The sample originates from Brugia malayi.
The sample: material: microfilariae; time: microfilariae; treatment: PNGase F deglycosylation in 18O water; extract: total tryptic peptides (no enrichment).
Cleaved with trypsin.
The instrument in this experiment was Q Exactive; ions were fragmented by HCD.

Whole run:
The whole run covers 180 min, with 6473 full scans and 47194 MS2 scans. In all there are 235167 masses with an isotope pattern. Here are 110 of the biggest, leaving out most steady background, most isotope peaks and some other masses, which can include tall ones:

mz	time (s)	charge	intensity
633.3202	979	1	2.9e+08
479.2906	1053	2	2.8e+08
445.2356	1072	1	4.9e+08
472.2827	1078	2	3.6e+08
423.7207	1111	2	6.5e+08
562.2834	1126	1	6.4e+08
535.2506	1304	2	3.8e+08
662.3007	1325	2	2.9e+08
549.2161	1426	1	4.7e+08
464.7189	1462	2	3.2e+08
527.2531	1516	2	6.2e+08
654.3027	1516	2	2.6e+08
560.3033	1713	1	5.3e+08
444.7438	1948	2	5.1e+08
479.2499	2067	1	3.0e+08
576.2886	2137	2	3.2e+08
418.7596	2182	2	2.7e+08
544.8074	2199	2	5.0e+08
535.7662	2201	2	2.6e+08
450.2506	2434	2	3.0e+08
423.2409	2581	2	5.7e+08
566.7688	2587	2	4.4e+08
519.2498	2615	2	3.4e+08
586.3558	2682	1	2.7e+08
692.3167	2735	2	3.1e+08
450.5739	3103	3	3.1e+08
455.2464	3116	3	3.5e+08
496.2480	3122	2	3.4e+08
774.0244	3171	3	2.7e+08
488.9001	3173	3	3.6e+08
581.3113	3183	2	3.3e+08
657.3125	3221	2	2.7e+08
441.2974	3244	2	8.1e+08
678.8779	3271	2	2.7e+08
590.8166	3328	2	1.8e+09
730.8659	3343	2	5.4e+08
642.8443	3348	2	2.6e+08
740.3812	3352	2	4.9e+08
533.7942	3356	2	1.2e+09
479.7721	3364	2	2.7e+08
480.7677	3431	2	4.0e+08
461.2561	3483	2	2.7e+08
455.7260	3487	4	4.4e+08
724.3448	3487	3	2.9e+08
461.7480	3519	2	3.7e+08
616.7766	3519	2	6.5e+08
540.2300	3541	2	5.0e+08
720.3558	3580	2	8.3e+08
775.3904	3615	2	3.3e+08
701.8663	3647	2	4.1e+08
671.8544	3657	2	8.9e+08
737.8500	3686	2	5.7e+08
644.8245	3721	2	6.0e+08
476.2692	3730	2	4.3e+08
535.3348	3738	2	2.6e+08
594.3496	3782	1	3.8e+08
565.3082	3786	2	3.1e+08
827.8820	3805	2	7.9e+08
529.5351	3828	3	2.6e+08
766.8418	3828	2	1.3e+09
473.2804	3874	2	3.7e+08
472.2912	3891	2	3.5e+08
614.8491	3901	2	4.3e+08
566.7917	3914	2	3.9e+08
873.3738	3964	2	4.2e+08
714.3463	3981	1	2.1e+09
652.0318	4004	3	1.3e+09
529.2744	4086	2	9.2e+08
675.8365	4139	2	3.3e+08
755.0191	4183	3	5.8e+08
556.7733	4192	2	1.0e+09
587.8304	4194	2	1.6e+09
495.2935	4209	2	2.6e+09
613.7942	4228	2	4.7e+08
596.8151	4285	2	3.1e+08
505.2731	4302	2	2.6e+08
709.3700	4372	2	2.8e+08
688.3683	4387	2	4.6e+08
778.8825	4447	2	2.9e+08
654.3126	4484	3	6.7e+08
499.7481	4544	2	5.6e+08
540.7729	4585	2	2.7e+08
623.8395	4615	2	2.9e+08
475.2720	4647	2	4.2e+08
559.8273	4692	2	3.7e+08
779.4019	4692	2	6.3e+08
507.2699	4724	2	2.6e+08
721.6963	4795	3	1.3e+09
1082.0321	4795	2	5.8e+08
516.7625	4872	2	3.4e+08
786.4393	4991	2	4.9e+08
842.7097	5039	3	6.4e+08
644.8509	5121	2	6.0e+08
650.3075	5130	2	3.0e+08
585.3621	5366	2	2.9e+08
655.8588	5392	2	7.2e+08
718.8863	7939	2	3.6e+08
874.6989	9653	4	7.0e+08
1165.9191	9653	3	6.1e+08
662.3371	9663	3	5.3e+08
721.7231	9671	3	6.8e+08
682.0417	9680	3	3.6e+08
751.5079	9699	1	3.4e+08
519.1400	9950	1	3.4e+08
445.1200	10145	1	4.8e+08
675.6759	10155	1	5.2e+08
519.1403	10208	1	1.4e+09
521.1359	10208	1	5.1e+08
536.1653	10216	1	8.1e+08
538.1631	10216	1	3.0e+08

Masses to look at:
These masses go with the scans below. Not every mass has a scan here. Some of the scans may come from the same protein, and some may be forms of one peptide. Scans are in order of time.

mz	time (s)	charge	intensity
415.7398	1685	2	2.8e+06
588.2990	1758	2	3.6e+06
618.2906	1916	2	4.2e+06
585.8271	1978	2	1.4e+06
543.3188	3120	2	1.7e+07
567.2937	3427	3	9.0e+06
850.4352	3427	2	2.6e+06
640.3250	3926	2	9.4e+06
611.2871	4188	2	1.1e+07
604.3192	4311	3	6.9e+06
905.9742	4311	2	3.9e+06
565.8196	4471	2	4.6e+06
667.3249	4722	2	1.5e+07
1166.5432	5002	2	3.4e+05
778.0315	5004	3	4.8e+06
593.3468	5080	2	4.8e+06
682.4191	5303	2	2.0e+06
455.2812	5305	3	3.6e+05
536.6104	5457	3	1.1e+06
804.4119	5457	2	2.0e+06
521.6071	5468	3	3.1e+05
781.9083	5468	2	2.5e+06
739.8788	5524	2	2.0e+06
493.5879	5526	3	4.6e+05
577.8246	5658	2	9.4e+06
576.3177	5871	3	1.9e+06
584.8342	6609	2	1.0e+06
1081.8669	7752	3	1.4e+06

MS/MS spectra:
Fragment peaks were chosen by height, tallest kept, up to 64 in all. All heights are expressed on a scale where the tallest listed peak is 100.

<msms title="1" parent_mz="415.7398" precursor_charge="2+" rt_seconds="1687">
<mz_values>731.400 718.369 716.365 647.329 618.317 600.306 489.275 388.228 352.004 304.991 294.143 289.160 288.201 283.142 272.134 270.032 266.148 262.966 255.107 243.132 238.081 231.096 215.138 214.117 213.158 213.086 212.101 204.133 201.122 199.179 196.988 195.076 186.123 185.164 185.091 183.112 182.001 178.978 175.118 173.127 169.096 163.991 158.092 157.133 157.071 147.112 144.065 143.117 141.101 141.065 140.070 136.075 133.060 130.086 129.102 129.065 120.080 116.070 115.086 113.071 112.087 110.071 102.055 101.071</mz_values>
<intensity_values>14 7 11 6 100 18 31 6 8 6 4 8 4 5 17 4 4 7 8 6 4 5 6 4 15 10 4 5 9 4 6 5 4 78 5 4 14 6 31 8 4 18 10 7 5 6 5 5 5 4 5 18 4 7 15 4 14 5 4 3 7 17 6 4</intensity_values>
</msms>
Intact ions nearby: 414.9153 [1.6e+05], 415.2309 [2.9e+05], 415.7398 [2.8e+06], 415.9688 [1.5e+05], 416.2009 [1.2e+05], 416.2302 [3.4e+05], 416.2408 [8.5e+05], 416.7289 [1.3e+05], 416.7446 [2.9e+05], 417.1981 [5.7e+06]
Explained peaks:
imm E: 102.055
imm R-17: 112.087
y1-17: 158.092
internal TV-28: 173.127
y1: 175.118
internal TV-18: 183.112
a2: 185.164
internal VN-28: 186.123
internal TV: 201.122
internal ET-18: 213.086
b2: 213.158
internal VN: 214.117
internal IE-28: 215.138
internal ET: 231.096
internal IE: 243.132
y2-17: 272.134
y2: 289.160
y3: 388.228
y4: 489.275
y5-18: 600.306
y5: 618.317
y6: 731.400
Candidate: VIETVNR
How sure: 99%
Protein: BMA-PAT-6 (bma-pat-6, A0A1U7F474)

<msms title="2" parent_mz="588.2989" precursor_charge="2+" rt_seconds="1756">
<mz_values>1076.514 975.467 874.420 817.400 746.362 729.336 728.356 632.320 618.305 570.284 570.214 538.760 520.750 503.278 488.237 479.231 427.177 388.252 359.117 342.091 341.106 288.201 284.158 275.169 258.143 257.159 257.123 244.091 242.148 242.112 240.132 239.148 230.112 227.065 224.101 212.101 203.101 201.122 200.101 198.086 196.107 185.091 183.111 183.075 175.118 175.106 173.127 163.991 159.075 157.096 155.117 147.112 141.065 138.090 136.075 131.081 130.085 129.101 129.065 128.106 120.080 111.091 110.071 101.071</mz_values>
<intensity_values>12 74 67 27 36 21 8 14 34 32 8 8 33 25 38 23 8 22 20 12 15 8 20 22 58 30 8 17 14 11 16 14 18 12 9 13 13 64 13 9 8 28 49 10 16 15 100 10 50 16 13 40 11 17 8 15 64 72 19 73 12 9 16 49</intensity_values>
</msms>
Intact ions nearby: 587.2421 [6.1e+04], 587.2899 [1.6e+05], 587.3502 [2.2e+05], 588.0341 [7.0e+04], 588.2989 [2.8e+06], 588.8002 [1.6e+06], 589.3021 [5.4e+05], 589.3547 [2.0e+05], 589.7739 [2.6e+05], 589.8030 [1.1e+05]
Explained peaks:
imm Q: 101.071
internal GA: 129.065
y1-18: 129.101
y1-17: 130.085
internal TG-28: 131.081
internal TG-18: 141.065
y1: 147.112
internal TG: 159.075
a2: 173.127
internal TT-28: 175.106
b2-18: 183.111
internal TT-18: 185.091
internal AQ: 200.101
b2: 201.122
internal TT: 203.101
internal TGA-18: 212.101
internal TGA: 230.112
internal LQ: 242.148
internal QD: 244.091
internal GAQ: 257.123
y2-18: 257.159
y2-17: 258.143
y2: 275.169
b3-18: 284.158
internal QDD: 359.117
y3: 388.252
y9-18^2: 479.231
y9^2: 488.237
y4: 503.278
y10^2: 538.760
y5: 618.305
y6-18: 728.356
y6-17: 729.336
y6: 746.362
y7: 817.400
y8: 874.420
y9: 975.467
y10: 1076.514
Candidate: VTTGAQDDLQK
How sure: 99%
Protein: BMA-SPG-7, isoform d (bma-spg-7, A0A0I9NBH9)

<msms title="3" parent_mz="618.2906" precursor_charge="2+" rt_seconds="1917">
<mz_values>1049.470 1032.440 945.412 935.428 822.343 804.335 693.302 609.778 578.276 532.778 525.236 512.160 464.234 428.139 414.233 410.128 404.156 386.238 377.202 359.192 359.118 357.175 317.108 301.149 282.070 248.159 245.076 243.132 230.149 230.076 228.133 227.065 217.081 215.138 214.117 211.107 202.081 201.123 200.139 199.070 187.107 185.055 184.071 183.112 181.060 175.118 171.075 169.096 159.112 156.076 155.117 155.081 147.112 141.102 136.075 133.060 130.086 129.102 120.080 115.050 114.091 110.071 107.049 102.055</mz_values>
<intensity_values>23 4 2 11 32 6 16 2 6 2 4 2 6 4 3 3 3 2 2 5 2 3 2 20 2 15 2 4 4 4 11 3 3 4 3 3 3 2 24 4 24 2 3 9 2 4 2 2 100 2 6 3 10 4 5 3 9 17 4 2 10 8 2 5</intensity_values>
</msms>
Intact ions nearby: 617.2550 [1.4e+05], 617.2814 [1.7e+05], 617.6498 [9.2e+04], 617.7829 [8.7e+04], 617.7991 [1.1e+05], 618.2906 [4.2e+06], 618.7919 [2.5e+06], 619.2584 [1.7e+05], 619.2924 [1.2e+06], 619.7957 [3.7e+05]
Explained peaks:
imm E: 102.055
y1-18: 129.102
y1-17: 130.086
y1: 147.112
a2: 159.112
b2-18: 169.096
internal NS-18: 184.071
b2: 187.107
internal SE-18: 199.070
internal NL-28: 200.139
internal NS: 202.081
internal VN: 214.117
internal LE-28: 215.138
internal SE: 217.081
internal ED-18: 227.065
internal NL: 228.133
internal DN: 230.076
y2-18: 230.149
internal LE: 243.132
internal ED: 245.076
y2: 248.159
b3: 301.149
internal DNS: 317.108
internal NLE: 357.175
internal EDN: 359.118
y3-18: 359.192
y3: 377.202
a4: 386.238
b4: 414.233
y4: 464.234
y9^2: 525.236
y5: 578.276
p-17^2: 609.778
y6: 693.302
y7-18: 804.335
y7: 822.343
y8: 935.428
y9-17: 1032.440
y9: 1049.470
Candidate: SVNLEDNSETK
How sure: 99%
Protein: BMA-SPG-7, isoform d (bma-spg-7, A0A0I9NBH9)

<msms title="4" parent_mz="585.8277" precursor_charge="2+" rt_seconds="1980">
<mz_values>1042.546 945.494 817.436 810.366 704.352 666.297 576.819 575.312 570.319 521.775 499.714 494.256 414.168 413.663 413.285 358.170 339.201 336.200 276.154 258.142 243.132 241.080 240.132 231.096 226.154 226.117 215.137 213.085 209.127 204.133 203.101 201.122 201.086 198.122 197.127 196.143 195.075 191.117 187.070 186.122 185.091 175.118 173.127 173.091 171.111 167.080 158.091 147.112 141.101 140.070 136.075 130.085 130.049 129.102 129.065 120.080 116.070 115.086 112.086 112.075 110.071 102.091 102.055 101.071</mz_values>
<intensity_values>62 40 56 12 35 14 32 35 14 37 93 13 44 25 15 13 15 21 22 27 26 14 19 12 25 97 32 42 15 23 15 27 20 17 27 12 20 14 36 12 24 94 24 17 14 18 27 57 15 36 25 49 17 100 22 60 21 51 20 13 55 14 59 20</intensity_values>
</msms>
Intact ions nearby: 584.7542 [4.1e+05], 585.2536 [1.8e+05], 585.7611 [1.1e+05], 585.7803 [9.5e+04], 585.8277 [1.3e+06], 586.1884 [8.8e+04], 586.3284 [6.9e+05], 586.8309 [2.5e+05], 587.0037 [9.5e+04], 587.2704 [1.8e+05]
Explained peaks:
imm Q: 101.071
imm E: 102.055
imm R-17: 112.086
y1-17: 158.091
y1: 175.118
b2-17: 209.127
b2: 226.154
b3-18: 336.200
internal PQI: 339.201
y3-17: 358.170
y9^2: 521.775
y5: 575.312
p-18^2: 576.819
y6: 704.352
y7: 817.436
y8: 945.494
y9: 1042.546
Candidate: KPQIETVAER
How sure: 99%
Protein: BMA-SPG-7, isoform d (bma-spg-7, A0A0I9NBH9)

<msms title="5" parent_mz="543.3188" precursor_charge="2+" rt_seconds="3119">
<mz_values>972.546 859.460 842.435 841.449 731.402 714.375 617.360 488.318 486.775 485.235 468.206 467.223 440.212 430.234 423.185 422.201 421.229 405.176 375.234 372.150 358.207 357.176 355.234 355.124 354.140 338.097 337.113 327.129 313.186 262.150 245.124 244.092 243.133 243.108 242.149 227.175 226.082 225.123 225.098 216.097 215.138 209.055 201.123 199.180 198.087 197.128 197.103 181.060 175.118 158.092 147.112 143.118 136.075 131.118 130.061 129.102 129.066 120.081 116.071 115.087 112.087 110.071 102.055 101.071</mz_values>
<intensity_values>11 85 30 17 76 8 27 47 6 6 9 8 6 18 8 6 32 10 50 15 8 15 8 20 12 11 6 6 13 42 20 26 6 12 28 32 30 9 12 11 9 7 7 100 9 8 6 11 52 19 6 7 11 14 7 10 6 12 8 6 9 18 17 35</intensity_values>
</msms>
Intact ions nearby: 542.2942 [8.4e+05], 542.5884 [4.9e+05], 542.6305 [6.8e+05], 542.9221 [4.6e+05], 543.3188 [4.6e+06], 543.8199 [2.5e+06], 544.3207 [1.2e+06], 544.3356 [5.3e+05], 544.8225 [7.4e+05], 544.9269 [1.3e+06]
Explained peaks:
imm Q: 101.071
imm E: 102.055
imm R-17: 112.087
y1-17: 158.092
y1: 175.118
a2: 199.180
internal IS: 201.123
internal EI-28: 215.138
internal NE-28: 216.097
internal EI-18: 225.123
internal NE-18: 226.082
b2: 227.175
internal LQ: 242.149
internal QN: 243.108
internal EI: 243.133
internal NE: 244.092
y2-17: 245.124
y2: 262.150
internal QNE-18: 354.140
b3: 355.234
internal NEI: 357.176
y3-17: 358.207
internal QNE: 372.150
y3: 375.234
y7-18^2: 421.229
y7^2: 430.234
internal LQNE: 485.235
y8^2: 486.775
y4: 488.318
y5: 617.360
y6-17: 714.375
y6: 731.402
y7-18: 841.449
y7-17: 842.435
y7: 859.460
y8: 972.546
Candidate: LLQNEIISR
How sure: 99%
Protein: BMA-SPG-7, isoform d (bma-spg-7, A0A0I9NBH9)

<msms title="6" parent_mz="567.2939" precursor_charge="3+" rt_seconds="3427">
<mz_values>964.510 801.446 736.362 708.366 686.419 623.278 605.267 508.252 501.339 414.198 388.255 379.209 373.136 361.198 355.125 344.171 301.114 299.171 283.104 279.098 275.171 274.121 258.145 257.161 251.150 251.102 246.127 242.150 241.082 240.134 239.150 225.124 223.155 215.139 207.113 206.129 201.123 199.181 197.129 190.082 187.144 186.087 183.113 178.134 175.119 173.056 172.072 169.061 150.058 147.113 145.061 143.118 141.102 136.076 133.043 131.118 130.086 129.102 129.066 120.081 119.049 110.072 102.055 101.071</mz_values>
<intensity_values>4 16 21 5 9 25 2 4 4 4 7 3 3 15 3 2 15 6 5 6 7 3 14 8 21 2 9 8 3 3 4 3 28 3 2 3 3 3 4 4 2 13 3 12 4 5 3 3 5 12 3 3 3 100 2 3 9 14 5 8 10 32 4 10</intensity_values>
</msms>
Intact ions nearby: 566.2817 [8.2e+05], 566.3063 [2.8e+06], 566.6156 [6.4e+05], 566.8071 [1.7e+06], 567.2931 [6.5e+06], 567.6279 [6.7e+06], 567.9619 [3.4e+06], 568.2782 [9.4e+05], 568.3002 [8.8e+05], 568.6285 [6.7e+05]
Explained peaks:
imm Q: 101.071
imm E: 102.055
imm H: 110.072
y1-18: 129.102
y1-17: 130.086
imm Y: 136.076
internal DG-28: 145.061
y1: 147.113
internal DG: 173.056
internal GQ: 186.087
a2: 223.155
internal IQ: 242.150
internal YD-28: 251.102
b2: 251.150
y2-18: 257.161
y2-17: 258.145
y2: 275.171
internal YD: 279.098
internal GQI: 299.171
internal DGQ: 301.114
internal QED-18: 355.125
b3-18: 361.198
internal QED: 373.136
b3: 379.209
y3: 388.255
internal DGQI: 414.198
y4: 501.339
b4: 508.252
b5-18: 605.267
b5: 623.278
y6: 686.419
a6: 708.366
b6: 736.362
y7: 801.446
y8: 964.510
Candidate: HIQEDLYDGQIIQK
How sure: 99%
Protein: BMA-PAT-6 (bma-pat-6, A0A1U7F474)

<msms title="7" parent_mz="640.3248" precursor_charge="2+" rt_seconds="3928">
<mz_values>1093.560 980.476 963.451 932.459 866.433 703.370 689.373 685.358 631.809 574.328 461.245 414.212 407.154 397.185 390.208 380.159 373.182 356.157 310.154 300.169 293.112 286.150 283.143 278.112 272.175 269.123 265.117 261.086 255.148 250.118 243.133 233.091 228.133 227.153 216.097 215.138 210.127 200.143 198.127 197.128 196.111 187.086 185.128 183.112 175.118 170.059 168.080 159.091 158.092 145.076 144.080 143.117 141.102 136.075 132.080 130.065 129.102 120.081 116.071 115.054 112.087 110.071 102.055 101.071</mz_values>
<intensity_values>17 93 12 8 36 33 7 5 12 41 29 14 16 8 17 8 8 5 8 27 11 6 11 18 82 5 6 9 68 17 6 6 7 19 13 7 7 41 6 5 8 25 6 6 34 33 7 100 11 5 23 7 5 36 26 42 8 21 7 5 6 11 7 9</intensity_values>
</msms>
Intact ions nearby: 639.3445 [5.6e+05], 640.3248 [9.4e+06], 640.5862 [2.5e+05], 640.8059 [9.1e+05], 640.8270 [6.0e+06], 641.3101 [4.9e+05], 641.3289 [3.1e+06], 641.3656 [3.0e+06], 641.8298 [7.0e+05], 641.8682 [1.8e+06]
Explained peaks:
imm Q: 101.071
imm E: 102.055
imm R-17: 112.087
imm Y: 136.075
y1-17: 158.092
imm W: 159.091
y1: 175.118
internal LA: 185.128
internal EL-28: 215.138
internal SQ: 216.097
internal LN: 228.133
internal EL: 243.133
internal NY-28: 250.118
internal YE-28: 265.117
a2: 272.175
internal NY: 278.112
y2-17: 286.150
internal YE: 293.112
b2: 300.169
y3-17: 373.182
y3: 390.208
b3-17: 397.185
internal NYE: 407.154
b3: 414.212
y4: 461.245
y5: 574.328
p-17^2: 631.809
y6-18: 685.358
y6: 703.370
y7: 866.433
y8-17: 963.451
y8: 980.476
y9: 1093.560
Candidate: WLNYELASQR
How sure: 99%
Protein: BMA-PAT-6 (bma-pat-6, A0A1U7F474)

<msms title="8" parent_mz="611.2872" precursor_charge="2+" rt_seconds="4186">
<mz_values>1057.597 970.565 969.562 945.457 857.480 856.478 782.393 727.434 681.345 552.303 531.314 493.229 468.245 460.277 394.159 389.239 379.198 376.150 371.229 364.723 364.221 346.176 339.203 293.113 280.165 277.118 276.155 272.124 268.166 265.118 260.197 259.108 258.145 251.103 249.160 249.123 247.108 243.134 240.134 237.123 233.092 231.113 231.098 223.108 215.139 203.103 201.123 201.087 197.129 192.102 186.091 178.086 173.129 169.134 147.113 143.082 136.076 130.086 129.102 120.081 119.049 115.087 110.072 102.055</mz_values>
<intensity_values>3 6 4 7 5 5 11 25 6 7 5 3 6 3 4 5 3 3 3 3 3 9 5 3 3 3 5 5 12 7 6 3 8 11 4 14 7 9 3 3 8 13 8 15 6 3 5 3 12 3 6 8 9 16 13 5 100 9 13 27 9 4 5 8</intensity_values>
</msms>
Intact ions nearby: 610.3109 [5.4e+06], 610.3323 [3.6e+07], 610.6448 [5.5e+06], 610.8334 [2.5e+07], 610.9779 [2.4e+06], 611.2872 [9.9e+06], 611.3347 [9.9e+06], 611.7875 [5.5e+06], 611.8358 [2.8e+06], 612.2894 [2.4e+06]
Explained peaks:
a1: 102.055
imm F: 120.081
y1-18: 129.102
y1-17: 130.086
imm Y: 136.076
y1: 147.113
internal TE-28: 203.103
internal LE-28: 215.139
internal TE: 231.098
internal YT-28: 237.123
internal LE: 243.134
internal YT-18: 247.108
a2: 249.123
y2-18: 258.145
b2-18: 259.108
internal YT: 265.118
y2: 276.155
b2: 277.118
internal EY: 293.113
y3-18: 371.229
internal YTE-18: 376.150
y3: 389.239
internal YTE: 394.159
y4: 552.303
y5: 681.345
y6: 782.393
y7: 945.457
Candidate: EFYTEYLEK
How sure: 99%
Protein: BMA-SPG-7, isoform d (bma-spg-7, A0A0I9NBH9)
Apparently also in the isolation window: YSLEPVAAELK, charge 2, m/z 610.33; its peaks: b2 251.103, y2 260.197, y4 460.277, b4 493.229, y5 531.314, y7 727.434, y8 856.478, y9 969.562

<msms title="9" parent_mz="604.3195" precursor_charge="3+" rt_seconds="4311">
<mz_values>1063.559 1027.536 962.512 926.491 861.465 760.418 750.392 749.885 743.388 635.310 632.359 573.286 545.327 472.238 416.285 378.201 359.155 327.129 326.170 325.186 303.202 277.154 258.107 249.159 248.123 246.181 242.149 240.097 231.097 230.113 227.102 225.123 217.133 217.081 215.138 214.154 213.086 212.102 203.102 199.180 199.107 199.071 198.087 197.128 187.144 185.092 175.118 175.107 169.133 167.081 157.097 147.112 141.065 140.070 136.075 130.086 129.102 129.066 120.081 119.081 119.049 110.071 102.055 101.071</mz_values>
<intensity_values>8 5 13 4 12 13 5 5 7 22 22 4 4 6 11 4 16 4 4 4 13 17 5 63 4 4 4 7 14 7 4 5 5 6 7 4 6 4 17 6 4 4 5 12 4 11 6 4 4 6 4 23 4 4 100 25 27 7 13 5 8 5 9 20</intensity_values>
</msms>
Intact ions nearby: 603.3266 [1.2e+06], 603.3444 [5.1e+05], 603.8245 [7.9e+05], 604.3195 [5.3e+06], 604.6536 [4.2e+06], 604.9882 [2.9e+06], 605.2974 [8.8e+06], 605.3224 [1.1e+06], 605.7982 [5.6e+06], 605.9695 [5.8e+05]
Explained peaks:
imm Q: 101.071
imm E: 102.055
y1-18: 129.102
y1-17: 130.086
imm Y: 136.075
y1: 147.112
internal GV: 157.097
internal TT-28: 175.107
internal TT-18: 185.092
internal IT-28: 187.144
internal IT-18: 197.128
internal SE-18: 199.071
internal TT: 203.102
internal TQ-18: 212.102
internal TE-18: 213.086
internal QL-28: 214.154
internal IT: 215.138
internal SE: 217.081
internal TQ: 230.113
internal TE: 231.097
internal EQ-18: 240.097
internal QL: 242.149
y2: 246.181
a2: 249.159
internal EQ: 258.107
b2: 277.154
y3: 303.202
internal TEQ: 359.155
b3: 378.201
y4: 416.285
internal ITEQ: 472.238
y5: 545.327
y6: 632.359
y7-17: 743.388
y7: 760.418
y8: 861.465
y9: 962.512
y10: 1063.559
Candidate: YITEQLTTTQSELGVK
How sure: 99%
Protein: BMA-PAT-6 (bma-pat-6, A0A1U7F474)

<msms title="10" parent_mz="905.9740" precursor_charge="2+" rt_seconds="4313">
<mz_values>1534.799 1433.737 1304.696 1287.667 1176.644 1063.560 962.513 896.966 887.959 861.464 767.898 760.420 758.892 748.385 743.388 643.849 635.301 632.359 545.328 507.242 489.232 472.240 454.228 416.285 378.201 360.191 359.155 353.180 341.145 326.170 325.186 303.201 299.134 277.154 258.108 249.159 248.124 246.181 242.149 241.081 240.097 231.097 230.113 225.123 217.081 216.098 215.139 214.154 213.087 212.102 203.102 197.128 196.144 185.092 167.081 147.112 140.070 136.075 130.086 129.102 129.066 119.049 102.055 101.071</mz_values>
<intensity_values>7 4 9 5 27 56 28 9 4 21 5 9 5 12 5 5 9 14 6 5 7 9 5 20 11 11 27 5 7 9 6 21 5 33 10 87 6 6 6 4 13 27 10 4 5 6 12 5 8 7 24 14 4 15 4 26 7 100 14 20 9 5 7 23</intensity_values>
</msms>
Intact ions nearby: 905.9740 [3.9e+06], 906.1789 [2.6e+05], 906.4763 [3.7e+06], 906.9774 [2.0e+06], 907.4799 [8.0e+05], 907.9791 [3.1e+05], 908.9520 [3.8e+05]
Same neutral mass as scan 9, at another charge and at about the same time. Shared peaks include that scan's y3, y4, y5, y6, y7, y8, y9 and y10.
Explained peaks:
imm Q: 101.071
imm E: 102.055
y1-18: 129.102
y1-17: 130.086
imm Y: 136.075
y1: 147.112
internal TT-18: 185.092
internal IT-18: 197.128
internal TT: 203.102
internal TQ-18: 212.102
internal TE-18: 213.087
internal QL-28: 214.154
internal IT: 215.139
internal QS: 216.098
internal SE: 217.081
internal TQ: 230.113
internal TE: 231.097
internal EQ-18: 240.097
internal QL: 242.149
y2: 246.181
a2: 249.159
internal EQ: 258.108
b2: 277.154
y3: 303.201
internal TEQ-18: 341.145
internal TEQ: 359.155
b3-18: 360.191
b3: 378.201
y4: 416.285
internal ITEQ: 472.240
b4-18: 489.232
b4: 507.242
y5: 545.328
y6: 632.359
b5: 635.301
y12-18^2: 643.849
y7-17: 743.388
b6: 748.385
y14-18^2: 758.892
y7: 760.420
y14^2: 767.898
y8: 861.464
p-18^2: 896.966
y9: 962.513
y10: 1063.560
y11: 1176.644
y12-17: 1287.667
y12: 1304.696
y13: 1433.737
y14: 1534.799
Candidate: YITEQLTTTQSELGVK
How sure: 99%
Protein: BMA-PAT-6 (bma-pat-6, A0A1U7F474)

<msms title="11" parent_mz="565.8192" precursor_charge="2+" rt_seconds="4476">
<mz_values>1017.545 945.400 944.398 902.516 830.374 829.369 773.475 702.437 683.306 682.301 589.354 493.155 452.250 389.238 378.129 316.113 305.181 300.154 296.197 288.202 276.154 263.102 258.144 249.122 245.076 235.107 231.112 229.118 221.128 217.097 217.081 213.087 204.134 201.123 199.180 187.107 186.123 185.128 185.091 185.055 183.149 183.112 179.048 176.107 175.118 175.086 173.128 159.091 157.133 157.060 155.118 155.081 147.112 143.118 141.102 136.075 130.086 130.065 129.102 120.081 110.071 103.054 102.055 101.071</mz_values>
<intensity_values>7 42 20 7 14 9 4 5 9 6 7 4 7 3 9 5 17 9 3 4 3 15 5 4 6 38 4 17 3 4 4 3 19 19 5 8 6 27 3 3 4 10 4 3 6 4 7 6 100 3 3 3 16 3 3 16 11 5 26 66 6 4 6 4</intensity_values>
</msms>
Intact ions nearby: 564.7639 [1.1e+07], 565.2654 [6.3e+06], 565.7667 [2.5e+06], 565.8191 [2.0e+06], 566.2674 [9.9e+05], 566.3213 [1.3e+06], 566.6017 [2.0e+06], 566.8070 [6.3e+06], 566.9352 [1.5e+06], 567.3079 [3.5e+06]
Explained peaks:
imm E: 102.055
y1-18: 129.102
y1-17: 130.086
y1: 147.112
a2: 201.123
b2: 229.118
y2-18: 258.144
y2: 276.154
y3: 389.238
y5: 589.354
y6: 702.437
y7: 773.475
y8: 902.516
y9: 1017.545
Candidate: IDEALSLLEK
How sure: 90%
Protein: Nuclear pore complex protein (bma-npp-5, A0A0K0JX13)

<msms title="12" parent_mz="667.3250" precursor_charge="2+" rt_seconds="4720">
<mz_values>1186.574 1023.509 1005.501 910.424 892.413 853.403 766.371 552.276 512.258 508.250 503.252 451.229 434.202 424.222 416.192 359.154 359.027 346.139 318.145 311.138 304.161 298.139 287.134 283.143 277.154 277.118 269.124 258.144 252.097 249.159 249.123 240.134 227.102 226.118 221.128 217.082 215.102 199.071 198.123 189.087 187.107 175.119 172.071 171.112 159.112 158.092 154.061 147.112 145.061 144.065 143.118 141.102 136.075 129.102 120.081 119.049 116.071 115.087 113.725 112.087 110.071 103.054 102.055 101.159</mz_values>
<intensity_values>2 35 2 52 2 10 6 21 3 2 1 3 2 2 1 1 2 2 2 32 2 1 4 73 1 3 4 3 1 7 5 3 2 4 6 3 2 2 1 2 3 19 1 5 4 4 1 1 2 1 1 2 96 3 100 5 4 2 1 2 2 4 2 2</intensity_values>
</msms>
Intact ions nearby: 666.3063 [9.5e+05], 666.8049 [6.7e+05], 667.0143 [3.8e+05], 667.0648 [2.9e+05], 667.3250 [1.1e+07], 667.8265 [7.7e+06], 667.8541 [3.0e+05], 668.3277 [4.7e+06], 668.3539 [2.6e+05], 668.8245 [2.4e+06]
Explained peaks:
imm E: 102.055
imm R-17: 112.087
imm F: 120.081
imm Y: 136.075
internal IG-28: 143.118
internal GS: 145.061
y1-17: 158.092
internal SV-28: 159.112
internal IG: 171.112
y1: 175.119
internal SV: 187.107
internal DT-28: 189.087
internal DT-18: 199.071
internal VD: 215.102
internal DT: 217.082
internal TF-28: 221.128
internal IGS-18: 240.134
internal TF: 249.123
internal YI-28: 249.159
internal IGS: 258.144
internal FE: 277.118
internal YI: 277.154
a2: 283.143
y2-17: 287.134
y2: 304.161
b2: 311.138
internal GSVD: 359.154
b3: 424.222
y3-17: 434.202
y3: 451.229
y9-18^2: 503.252
y9^2: 512.258
y4: 552.276
y6: 766.371
y7: 853.403
y8-18: 892.413
y8: 910.424
y9-18: 1005.501
y9: 1023.509
y10: 1186.574
Candidate: FYIGSVDTFER
How sure: 99%
Protein: BMA-SPG-7, isoform d (bma-spg-7, A0A0I9NBH9)

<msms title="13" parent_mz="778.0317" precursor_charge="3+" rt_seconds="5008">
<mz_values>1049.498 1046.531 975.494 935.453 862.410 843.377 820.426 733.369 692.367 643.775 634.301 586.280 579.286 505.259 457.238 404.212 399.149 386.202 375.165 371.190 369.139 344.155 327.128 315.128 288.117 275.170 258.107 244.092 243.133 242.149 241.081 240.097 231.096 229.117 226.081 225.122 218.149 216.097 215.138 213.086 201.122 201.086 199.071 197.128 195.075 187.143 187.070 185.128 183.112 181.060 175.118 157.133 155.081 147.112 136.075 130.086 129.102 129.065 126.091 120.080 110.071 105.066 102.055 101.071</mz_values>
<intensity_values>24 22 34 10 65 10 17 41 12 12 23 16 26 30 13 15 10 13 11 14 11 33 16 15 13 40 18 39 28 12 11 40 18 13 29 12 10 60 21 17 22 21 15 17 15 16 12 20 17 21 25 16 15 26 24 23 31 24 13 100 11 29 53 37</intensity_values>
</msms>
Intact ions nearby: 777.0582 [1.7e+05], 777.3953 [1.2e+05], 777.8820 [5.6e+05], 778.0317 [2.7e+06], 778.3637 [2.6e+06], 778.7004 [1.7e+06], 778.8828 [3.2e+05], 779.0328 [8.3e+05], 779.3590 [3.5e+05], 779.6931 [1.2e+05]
Explained peaks:
imm Q: 101.071
imm E: 102.055
y1-18: 129.102
y1-17: 130.086
y1: 147.112
b2-17: 199.071
y2-17: 201.122
b2: 216.097
y2: 218.149
internal EGA-18: 240.097
internal EGA: 258.107
y3: 275.170
internal TEG: 288.117
internal AEN: 315.128
b3-17: 327.128
b3: 344.155
internal QLE: 371.190
y4-18: 386.202
y4: 404.212
b4: 457.238
y5: 505.259
y11-18^2: 579.286
b5: 586.280
y6: 634.301
y7: 733.369
b7: 843.377
y8: 862.410
y9: 975.494
y10: 1046.531
Candidate: SQQLEQEAENEAIEVETEGAK
How sure: 99%
Protein: BMA-PAT-6 (bma-pat-6, A0A1U7F474)

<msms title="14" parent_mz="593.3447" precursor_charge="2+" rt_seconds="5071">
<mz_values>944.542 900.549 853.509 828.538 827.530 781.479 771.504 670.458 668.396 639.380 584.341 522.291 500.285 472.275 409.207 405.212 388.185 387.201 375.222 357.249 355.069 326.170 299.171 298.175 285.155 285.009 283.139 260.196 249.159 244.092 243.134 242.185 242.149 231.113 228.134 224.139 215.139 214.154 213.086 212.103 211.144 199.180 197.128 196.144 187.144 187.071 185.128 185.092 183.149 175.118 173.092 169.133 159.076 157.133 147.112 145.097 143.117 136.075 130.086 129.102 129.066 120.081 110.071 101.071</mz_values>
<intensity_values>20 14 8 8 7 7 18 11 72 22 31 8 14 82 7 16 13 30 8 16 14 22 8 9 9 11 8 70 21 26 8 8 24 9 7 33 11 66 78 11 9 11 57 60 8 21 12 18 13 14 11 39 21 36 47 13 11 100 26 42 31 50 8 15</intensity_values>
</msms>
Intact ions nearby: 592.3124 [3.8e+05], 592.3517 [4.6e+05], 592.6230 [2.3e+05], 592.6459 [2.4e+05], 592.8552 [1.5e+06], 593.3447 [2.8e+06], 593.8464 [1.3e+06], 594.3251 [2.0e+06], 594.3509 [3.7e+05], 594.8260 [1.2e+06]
Explained peaks:
a1: 101.071
y1-18: 129.102
y1-17: 130.086
imm Y: 136.075
y1: 147.112
internal PV-28: 169.133
internal IP-28: 183.149
internal PD-28: 185.092
internal PV: 197.128
internal IP: 211.144
internal PD: 213.086
a2: 214.154
b2-18: 224.139
b2: 242.149
y2-18: 242.185
y2: 260.196
internal PDI: 326.170
y3: 375.222
b3-18: 387.201
b3-17: 388.185
b3: 405.212
internal PVPD: 409.207
y4: 472.275
b4-18: 500.285
internal PVPDI: 522.291
p-18^2: 584.341
y6: 668.396
y7: 781.479
y8: 944.542
Candidate: QIYIPVPDIK
How sure: 99%
Protein: BMA-SPG-7, isoform d (bma-spg-7, A0A0I9NBH9)

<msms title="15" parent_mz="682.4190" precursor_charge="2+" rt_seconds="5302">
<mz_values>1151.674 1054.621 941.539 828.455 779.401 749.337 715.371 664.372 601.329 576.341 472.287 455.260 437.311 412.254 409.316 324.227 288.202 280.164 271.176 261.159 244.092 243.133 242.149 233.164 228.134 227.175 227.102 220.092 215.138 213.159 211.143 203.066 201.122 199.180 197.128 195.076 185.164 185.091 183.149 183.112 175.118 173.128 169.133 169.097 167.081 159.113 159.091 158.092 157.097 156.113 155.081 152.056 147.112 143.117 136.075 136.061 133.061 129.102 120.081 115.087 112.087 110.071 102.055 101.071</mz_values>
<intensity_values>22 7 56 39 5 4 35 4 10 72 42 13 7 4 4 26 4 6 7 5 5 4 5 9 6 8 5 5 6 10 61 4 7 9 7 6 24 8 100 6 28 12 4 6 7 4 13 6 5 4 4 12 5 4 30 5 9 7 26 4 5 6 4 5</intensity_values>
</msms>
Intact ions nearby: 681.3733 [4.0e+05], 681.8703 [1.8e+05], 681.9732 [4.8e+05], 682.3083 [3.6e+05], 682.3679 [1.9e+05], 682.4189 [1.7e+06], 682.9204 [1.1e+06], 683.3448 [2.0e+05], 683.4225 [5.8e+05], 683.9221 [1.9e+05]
Explained peaks:
imm E: 102.055
imm R-17: 112.087
internal PS-28: 157.097
y1-17: 158.092
internal PS-18: 167.081
internal VP-28: 169.133
internal SL-28: 173.128
y1: 175.118
internal SL-18: 183.112
internal PI-28: 183.149
internal PS: 185.091
a2: 185.164
internal VP: 197.128
internal IL-28: 199.180
internal SL: 201.122
internal PI: 211.143
b2: 213.159
internal EP: 227.102
internal IL: 227.175
internal LN: 228.134
internal NE: 244.092
y2-17: 271.176
y2: 288.202
internal PIL: 324.227
internal PILL: 437.311
y4-17: 455.260
y4: 472.287
y10^2: 576.341
y5: 601.329
y6: 715.371
y7: 828.455
y8: 941.539
y9: 1054.621
y10: 1151.674
Candidate: IVPILLNEPSLR
How sure: 99%
Protein: ANK_REP_REGION domain-containing protein (Bm17381, A0A4E9F5T8)

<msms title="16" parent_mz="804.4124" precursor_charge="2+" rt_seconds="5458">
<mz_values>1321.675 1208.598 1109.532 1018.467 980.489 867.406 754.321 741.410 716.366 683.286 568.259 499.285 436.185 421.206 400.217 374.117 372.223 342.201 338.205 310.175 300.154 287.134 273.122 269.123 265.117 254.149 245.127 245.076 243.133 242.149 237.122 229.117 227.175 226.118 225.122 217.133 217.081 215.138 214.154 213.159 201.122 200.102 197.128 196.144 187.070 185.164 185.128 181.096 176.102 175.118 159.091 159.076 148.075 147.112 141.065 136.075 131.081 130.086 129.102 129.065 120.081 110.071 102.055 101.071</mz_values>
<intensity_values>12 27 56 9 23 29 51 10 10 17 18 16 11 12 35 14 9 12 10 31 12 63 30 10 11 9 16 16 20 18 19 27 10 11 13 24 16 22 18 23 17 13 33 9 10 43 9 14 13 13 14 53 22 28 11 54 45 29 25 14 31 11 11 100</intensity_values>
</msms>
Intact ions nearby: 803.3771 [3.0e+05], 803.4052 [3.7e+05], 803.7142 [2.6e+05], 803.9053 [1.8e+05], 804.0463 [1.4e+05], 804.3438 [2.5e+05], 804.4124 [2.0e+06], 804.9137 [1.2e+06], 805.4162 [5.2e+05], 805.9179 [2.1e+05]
Explained peaks:
imm Q: 101.071
imm E: 102.055
y1-18: 129.102
y1-17: 130.086
a2: 131.081
imm Y: 136.075
b2-18: 141.065
y1: 147.112
b2: 159.076
internal LA: 185.128
internal LV-28: 185.164
internal AD: 187.070
internal AQ: 200.102
internal VE-28: 201.122
internal LV: 213.159
internal QL-28: 214.154
internal EL-28: 215.138
internal DE-28: 217.081
internal EL-18: 225.122
internal LL: 227.175
internal VE: 229.117
internal QL: 242.149
internal EL: 243.133
internal DE: 245.076
b3-18: 269.123
b3: 287.134
internal LAD: 300.154
y2: 310.175
internal LVE: 342.201
a4: 372.223
internal DEE: 374.117
b4: 400.217
y3-18: 421.206
b5: 499.285
y4: 568.259
y5: 683.286
y12-18^2: 716.366
b7: 741.410
y6: 754.321
y7: 867.406
y8: 980.489
y9: 1109.532
y10: 1208.598
y11: 1321.675
Candidate: SAQLVELLADEEYK
How sure: 99%
Protein: Nuclear pore complex protein (bma-npp-5, A0A0K0JX13)

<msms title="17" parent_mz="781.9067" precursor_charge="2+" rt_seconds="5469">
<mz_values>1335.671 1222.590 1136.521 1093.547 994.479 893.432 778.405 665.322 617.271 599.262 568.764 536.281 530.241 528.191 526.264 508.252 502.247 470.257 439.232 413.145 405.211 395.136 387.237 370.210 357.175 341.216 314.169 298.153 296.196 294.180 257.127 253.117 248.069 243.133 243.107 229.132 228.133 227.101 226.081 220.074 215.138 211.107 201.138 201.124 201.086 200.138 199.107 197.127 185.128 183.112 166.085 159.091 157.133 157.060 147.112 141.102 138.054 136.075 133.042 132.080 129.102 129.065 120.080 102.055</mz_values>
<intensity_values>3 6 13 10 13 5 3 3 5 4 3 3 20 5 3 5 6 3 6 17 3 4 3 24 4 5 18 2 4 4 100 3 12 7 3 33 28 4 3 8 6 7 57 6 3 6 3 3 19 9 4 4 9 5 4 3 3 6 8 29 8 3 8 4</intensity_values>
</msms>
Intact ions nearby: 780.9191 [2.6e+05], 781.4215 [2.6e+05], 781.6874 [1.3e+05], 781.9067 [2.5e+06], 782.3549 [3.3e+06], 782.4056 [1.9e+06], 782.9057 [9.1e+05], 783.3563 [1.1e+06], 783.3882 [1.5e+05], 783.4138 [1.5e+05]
Explained peaks:
imm E: 102.055
imm F: 120.080
y1-18: 129.102
y1: 147.112
a2: 200.138
b2-17: 211.107
b2: 228.133
y2: 294.180
b3: 341.216
y3-17: 405.211
b4: 470.257
y4: 536.281
y5: 665.322
y6: 778.405
y7: 893.432
y8: 994.479
y9: 1093.547
y10: 1222.590
y11: 1335.671
Candidate: INLEVTDLENQFK
How sure: 99%
Protein: BMA-PAT-6 (bma-pat-6, A0A1U7F474)

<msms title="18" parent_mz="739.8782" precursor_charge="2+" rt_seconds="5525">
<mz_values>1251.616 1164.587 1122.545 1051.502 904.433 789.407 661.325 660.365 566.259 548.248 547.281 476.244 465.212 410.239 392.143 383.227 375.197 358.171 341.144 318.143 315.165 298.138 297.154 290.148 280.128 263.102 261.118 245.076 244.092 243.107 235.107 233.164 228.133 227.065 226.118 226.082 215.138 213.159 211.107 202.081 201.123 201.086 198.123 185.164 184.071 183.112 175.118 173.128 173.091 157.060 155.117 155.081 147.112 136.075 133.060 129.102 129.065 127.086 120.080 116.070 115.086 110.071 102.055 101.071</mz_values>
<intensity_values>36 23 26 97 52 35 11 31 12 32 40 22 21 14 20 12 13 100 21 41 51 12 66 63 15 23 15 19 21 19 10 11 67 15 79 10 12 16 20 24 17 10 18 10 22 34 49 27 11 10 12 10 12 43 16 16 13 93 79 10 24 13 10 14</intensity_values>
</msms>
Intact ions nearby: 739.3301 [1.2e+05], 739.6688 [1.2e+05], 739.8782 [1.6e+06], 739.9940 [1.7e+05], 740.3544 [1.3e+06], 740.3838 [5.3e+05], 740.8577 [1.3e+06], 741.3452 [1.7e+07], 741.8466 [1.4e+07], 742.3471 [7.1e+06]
Explained peaks:
imm E: 102.055
imm F: 120.080
internal AT-18: 155.081
internal AT: 173.091
internal SI-28: 173.128
y1: 175.118
internal SI-18: 183.112
internal NS-18: 184.071
internal AE: 201.086
internal SI: 201.123
internal NS: 202.081
b2-17: 211.107
internal DE-18: 227.065
b2: 228.133
internal FD-28: 235.107
internal DE: 245.076
internal FD: 263.102
b3-18: 297.154
b3-17: 298.138
b3: 315.165
y3-17: 358.171
y3: 375.197
internal FDE: 392.143
b4-18: 410.239
y4: 476.244
y5: 547.281
y6: 660.365
y7: 789.407
y8: 904.433
y9: 1051.502
y10: 1164.587
y11: 1251.616
Candidate: INSIFDEIATAER
How sure: 99%
Protein: Nuclear pore complex protein (bma-npp-5, A0A0K0JX13)

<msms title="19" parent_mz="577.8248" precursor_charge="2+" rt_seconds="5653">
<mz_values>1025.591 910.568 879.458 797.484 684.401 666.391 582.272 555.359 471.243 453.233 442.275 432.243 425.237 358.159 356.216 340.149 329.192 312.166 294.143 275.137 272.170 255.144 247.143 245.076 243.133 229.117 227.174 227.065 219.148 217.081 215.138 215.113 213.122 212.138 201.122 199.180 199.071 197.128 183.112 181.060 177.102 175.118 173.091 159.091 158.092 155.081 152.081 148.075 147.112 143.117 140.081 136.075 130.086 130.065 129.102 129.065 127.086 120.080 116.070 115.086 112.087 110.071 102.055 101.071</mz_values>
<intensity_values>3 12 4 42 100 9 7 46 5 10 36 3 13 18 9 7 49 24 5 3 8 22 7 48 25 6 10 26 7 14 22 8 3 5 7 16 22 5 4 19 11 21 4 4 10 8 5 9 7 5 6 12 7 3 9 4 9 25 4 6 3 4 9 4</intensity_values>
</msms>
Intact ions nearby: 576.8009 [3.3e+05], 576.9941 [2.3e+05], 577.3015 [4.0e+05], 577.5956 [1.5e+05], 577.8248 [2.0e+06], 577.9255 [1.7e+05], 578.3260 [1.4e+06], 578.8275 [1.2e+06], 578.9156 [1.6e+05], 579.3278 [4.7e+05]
Explained peaks:
a1: 102.055
imm R-17: 112.087
internal GP-28: 127.086
internal GP: 155.081
y1-17: 158.092
y1: 175.118
internal LI-28: 199.180
internal DL-28: 201.122
internal IE-28: 215.138
a2: 217.081
b2-18: 227.065
internal LI: 227.174
internal DL: 229.117
internal IE: 243.133
b2: 245.076
y2-17: 255.144
y2: 272.170
y3-17: 312.166
y3: 329.192
b3-18: 340.149
internal LIE: 356.216
b3: 358.159
y4: 442.275
b4-18: 453.233
b4: 471.243
y5: 555.359
b5-18: 582.272
y6-18: 666.391
y6: 684.401
y7: 797.484
y8: 910.568
y9: 1025.591
Candidate: EDLIELLGPR
How sure: 99%
Protein: BMA-SPG-7, isoform d (bma-spg-7, A0A0I9NBH9)

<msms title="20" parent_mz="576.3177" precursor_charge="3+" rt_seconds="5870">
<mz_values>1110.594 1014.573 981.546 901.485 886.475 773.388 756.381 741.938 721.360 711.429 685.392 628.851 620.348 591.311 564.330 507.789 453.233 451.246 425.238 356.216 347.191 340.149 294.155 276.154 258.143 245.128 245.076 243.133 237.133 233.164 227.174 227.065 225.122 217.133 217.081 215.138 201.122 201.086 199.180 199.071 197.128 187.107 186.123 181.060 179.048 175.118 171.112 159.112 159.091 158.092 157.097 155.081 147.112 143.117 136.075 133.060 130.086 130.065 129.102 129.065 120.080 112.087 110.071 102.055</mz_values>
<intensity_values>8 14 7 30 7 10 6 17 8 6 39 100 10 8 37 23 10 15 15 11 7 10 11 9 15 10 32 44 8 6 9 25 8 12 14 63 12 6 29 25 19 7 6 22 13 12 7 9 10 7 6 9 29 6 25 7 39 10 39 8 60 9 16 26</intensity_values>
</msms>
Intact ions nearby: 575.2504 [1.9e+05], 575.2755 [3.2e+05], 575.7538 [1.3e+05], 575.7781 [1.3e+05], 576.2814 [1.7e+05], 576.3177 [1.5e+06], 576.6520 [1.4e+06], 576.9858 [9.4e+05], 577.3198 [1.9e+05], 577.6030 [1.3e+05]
Compared with scan 19, this peptide measures about 572.30 Da heavier. Shared peaks include that scan's b2. Shifted by that mass: scan 19's y3 to 901.485 (y8 here), y4 to 1014.573 (y9 here).
Explained peaks:
a1: 102.055
imm R-17: 112.087
imm F: 120.080
y1-18: 129.102
y1-17: 130.086
internal LG-28: 143.117
y1: 147.112
internal GP: 155.081
internal LG: 171.112
internal LI-28: 199.180
internal AE: 201.086
internal IE-28: 215.138
a2: 217.081
internal PF-28: 217.133
internal IE-18: 225.122
b2-18: 227.065
internal LI: 227.174
internal IE: 243.133
b2: 245.076
internal PF: 245.128
y2-18: 258.143
y2: 276.154
b3-18: 340.149
y3: 347.191
internal LIE: 356.216
y8^2: 451.246
b4-18: 453.233
y9^2: 507.789
y10^2: 564.330
y5: 591.311
y11^2: 628.851
y12^2: 685.392
y13^2: 741.938
y8: 901.485
y9: 1014.573
Candidate: EDLIELLGPRPFAEK
How sure: 99%
Protein: BMA-SPG-7, isoform d (bma-spg-7, A0A0I9NBH9)

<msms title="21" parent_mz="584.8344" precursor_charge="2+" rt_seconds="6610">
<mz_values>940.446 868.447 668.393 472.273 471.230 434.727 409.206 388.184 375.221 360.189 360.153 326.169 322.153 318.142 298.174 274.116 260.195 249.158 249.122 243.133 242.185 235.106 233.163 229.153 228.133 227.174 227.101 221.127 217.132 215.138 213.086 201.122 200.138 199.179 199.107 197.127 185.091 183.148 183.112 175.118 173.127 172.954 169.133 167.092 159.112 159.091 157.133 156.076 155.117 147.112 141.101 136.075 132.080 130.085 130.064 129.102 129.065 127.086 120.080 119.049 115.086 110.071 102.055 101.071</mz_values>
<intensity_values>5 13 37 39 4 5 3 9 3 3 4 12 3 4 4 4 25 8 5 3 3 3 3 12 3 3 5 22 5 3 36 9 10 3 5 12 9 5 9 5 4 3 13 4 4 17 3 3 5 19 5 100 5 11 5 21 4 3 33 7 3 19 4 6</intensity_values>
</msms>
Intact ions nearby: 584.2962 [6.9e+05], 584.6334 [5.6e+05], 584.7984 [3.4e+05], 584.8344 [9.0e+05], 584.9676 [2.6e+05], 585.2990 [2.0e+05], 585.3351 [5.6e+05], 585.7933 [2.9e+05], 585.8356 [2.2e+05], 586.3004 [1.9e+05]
Compared with scan 14, this peptide measures about 17.02 Da lighter. Shared peaks include that scan's y1, y2, y3, y4 and y6. Shifted by that mass: scan 14's b3 to 388.184.
Explained peaks:
imm Q: 101.071
y1-18: 129.102
y1-17: 130.085
imm Y: 136.075
y1: 147.112
a2: 197.127
y2-18: 242.185
y2: 260.195
internal PDI: 326.169
a3: 360.189
y3: 375.221
b3: 388.184
internal PVPD: 409.206
y4: 472.273
y6: 668.393
Candidate: [-17.0265]-QIYIPVPDIK
How sure: 99%
Protein: BMA-SPG-7, isoform d (bma-spg-7, A0A0I9NBH9)

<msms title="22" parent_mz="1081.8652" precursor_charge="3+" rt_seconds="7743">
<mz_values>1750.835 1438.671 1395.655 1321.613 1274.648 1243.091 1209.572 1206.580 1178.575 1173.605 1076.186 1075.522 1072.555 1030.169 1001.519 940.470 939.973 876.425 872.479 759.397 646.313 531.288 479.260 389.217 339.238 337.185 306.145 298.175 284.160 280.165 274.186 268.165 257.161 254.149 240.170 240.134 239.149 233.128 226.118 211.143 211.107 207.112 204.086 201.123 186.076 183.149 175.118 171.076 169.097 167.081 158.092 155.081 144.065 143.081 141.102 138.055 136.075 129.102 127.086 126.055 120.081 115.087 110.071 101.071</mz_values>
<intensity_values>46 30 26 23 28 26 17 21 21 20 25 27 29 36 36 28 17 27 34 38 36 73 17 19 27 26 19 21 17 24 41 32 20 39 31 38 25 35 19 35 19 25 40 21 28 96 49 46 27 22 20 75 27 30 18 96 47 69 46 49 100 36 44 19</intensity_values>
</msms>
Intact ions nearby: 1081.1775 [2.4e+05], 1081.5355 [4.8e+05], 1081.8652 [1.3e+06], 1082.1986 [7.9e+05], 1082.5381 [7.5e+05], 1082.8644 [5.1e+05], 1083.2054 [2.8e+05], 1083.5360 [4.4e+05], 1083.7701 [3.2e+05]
Explained peaks:
imm Q: 101.071
imm F: 120.081
a2: 129.102
imm Y: 136.075
y1-17: 158.092
y1: 175.118
b3: 254.149
y2-17: 257.161
internal GPL: 268.165
y2: 274.186
internal PLS-18: 280.165
internal PLS: 298.175
internal KPY: 389.217
y4: 531.288
y5: 646.313
y6: 759.397
y7: 872.479
y16^2: 939.973
y16^2 isotope: 940.470
y8: 1001.519
y9: 1072.555
p-18^3: 1075.522
y10: 1173.605
y21^2: 1206.580
y11: 1274.648
y23^2: 1321.613
y25^2: 1438.671
y15: 1750.835
Candidate: VGPLSFTEGSNFQKPYSETTAELIDQEVR at M+1
How sure: 98%
Protein: BMA-SPG-7, isoform d (bma-spg-7, A0A0I9NBH9)

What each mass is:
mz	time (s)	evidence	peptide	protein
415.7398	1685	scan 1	VIETVNR	bma-pat-6
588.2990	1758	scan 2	VTTGAQDDLQK	bma-spg-7
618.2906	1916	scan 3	SVNLEDNSETK	bma-spg-7
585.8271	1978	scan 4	KPQIETVAER	bma-spg-7
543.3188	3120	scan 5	LLQNEIISR	bma-spg-7
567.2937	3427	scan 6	HIQEDLYDGQIIQK	bma-pat-6
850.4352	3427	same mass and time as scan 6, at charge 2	HIQEDLYDGQIIQK	bma-pat-6
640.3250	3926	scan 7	WLNYELASQR	bma-pat-6
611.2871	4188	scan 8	EFYTEYLEK	bma-spg-7
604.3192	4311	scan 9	YITEQLTTTQSELGVK	bma-pat-6
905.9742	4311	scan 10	YITEQLTTTQSELGVK	bma-pat-6
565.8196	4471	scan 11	IDEALSLLEK	bma-npp-5
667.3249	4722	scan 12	FYIGSVDTFER	bma-spg-7
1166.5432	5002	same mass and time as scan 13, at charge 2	SQQLEQEAENEAIEVETEGAK	bma-pat-6
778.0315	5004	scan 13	SQQLEQEAENEAIEVETEGAK	bma-pat-6
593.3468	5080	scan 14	QIYIPVPDIK	bma-spg-7
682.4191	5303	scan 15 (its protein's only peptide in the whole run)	IVPILLNEPSLR	ANK_REP_REGION domain-containing protein (A0A4E9F5T8) (rests on one peptide)
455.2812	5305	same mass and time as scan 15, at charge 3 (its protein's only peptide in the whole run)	IVPILLNEPSLR	ANK_REP_REGION domain-containing protein (A0A4E9F5T8) (rests on one peptide)
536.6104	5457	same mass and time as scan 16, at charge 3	SAQLVELLADEEYK	bma-npp-5
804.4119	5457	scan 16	SAQLVELLADEEYK	bma-npp-5
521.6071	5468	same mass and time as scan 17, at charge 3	INLEVTDLENQFK	bma-pat-6
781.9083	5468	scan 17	INLEVTDLENQFK	bma-pat-6
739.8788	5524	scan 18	INSIFDEIATAER	bma-npp-5
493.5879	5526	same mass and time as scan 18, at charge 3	INSIFDEIATAER	bma-npp-5
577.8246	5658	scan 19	EDLIELLGPR	bma-spg-7
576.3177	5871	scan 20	EDLIELLGPRPFAEK	bma-spg-7
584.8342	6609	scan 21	[-17.0265]-QIYIPVPDIK	bma-spg-7
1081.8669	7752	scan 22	VGPLSFTEGSNFQKPYSETTAELIDQEVR at M+1	bma-spg-7

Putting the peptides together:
- Scans 1, 6, 7, 9, 10, 13 and 17: 6 peptides of BMA-PAT-6 (bma-pat-6, A0A1U7F474). These scans cover residues 44-64, 111-120, 125-138, 167-173, 237-252 and 287-299 of its 379 residues.
- Scans 2, 3, 4, 5, 8, 12, 14, 19, 20, 21 and 22: 10 peptides of BMA-SPG-7, isoform d (bma-spg-7, A0A0I9NBH9). These scans cover residues 188-196, 225-235, 500-509, 668-678, 696-724, 742-775 and 804-814 of its 828 residues.
- Scans 11, 16 and 18: 3 peptides of Nuclear pore complex protein (bma-npp-5, A0A0K0JX13). These scans cover residues 234-243, 365-377 and 739-752 of its 777 residues.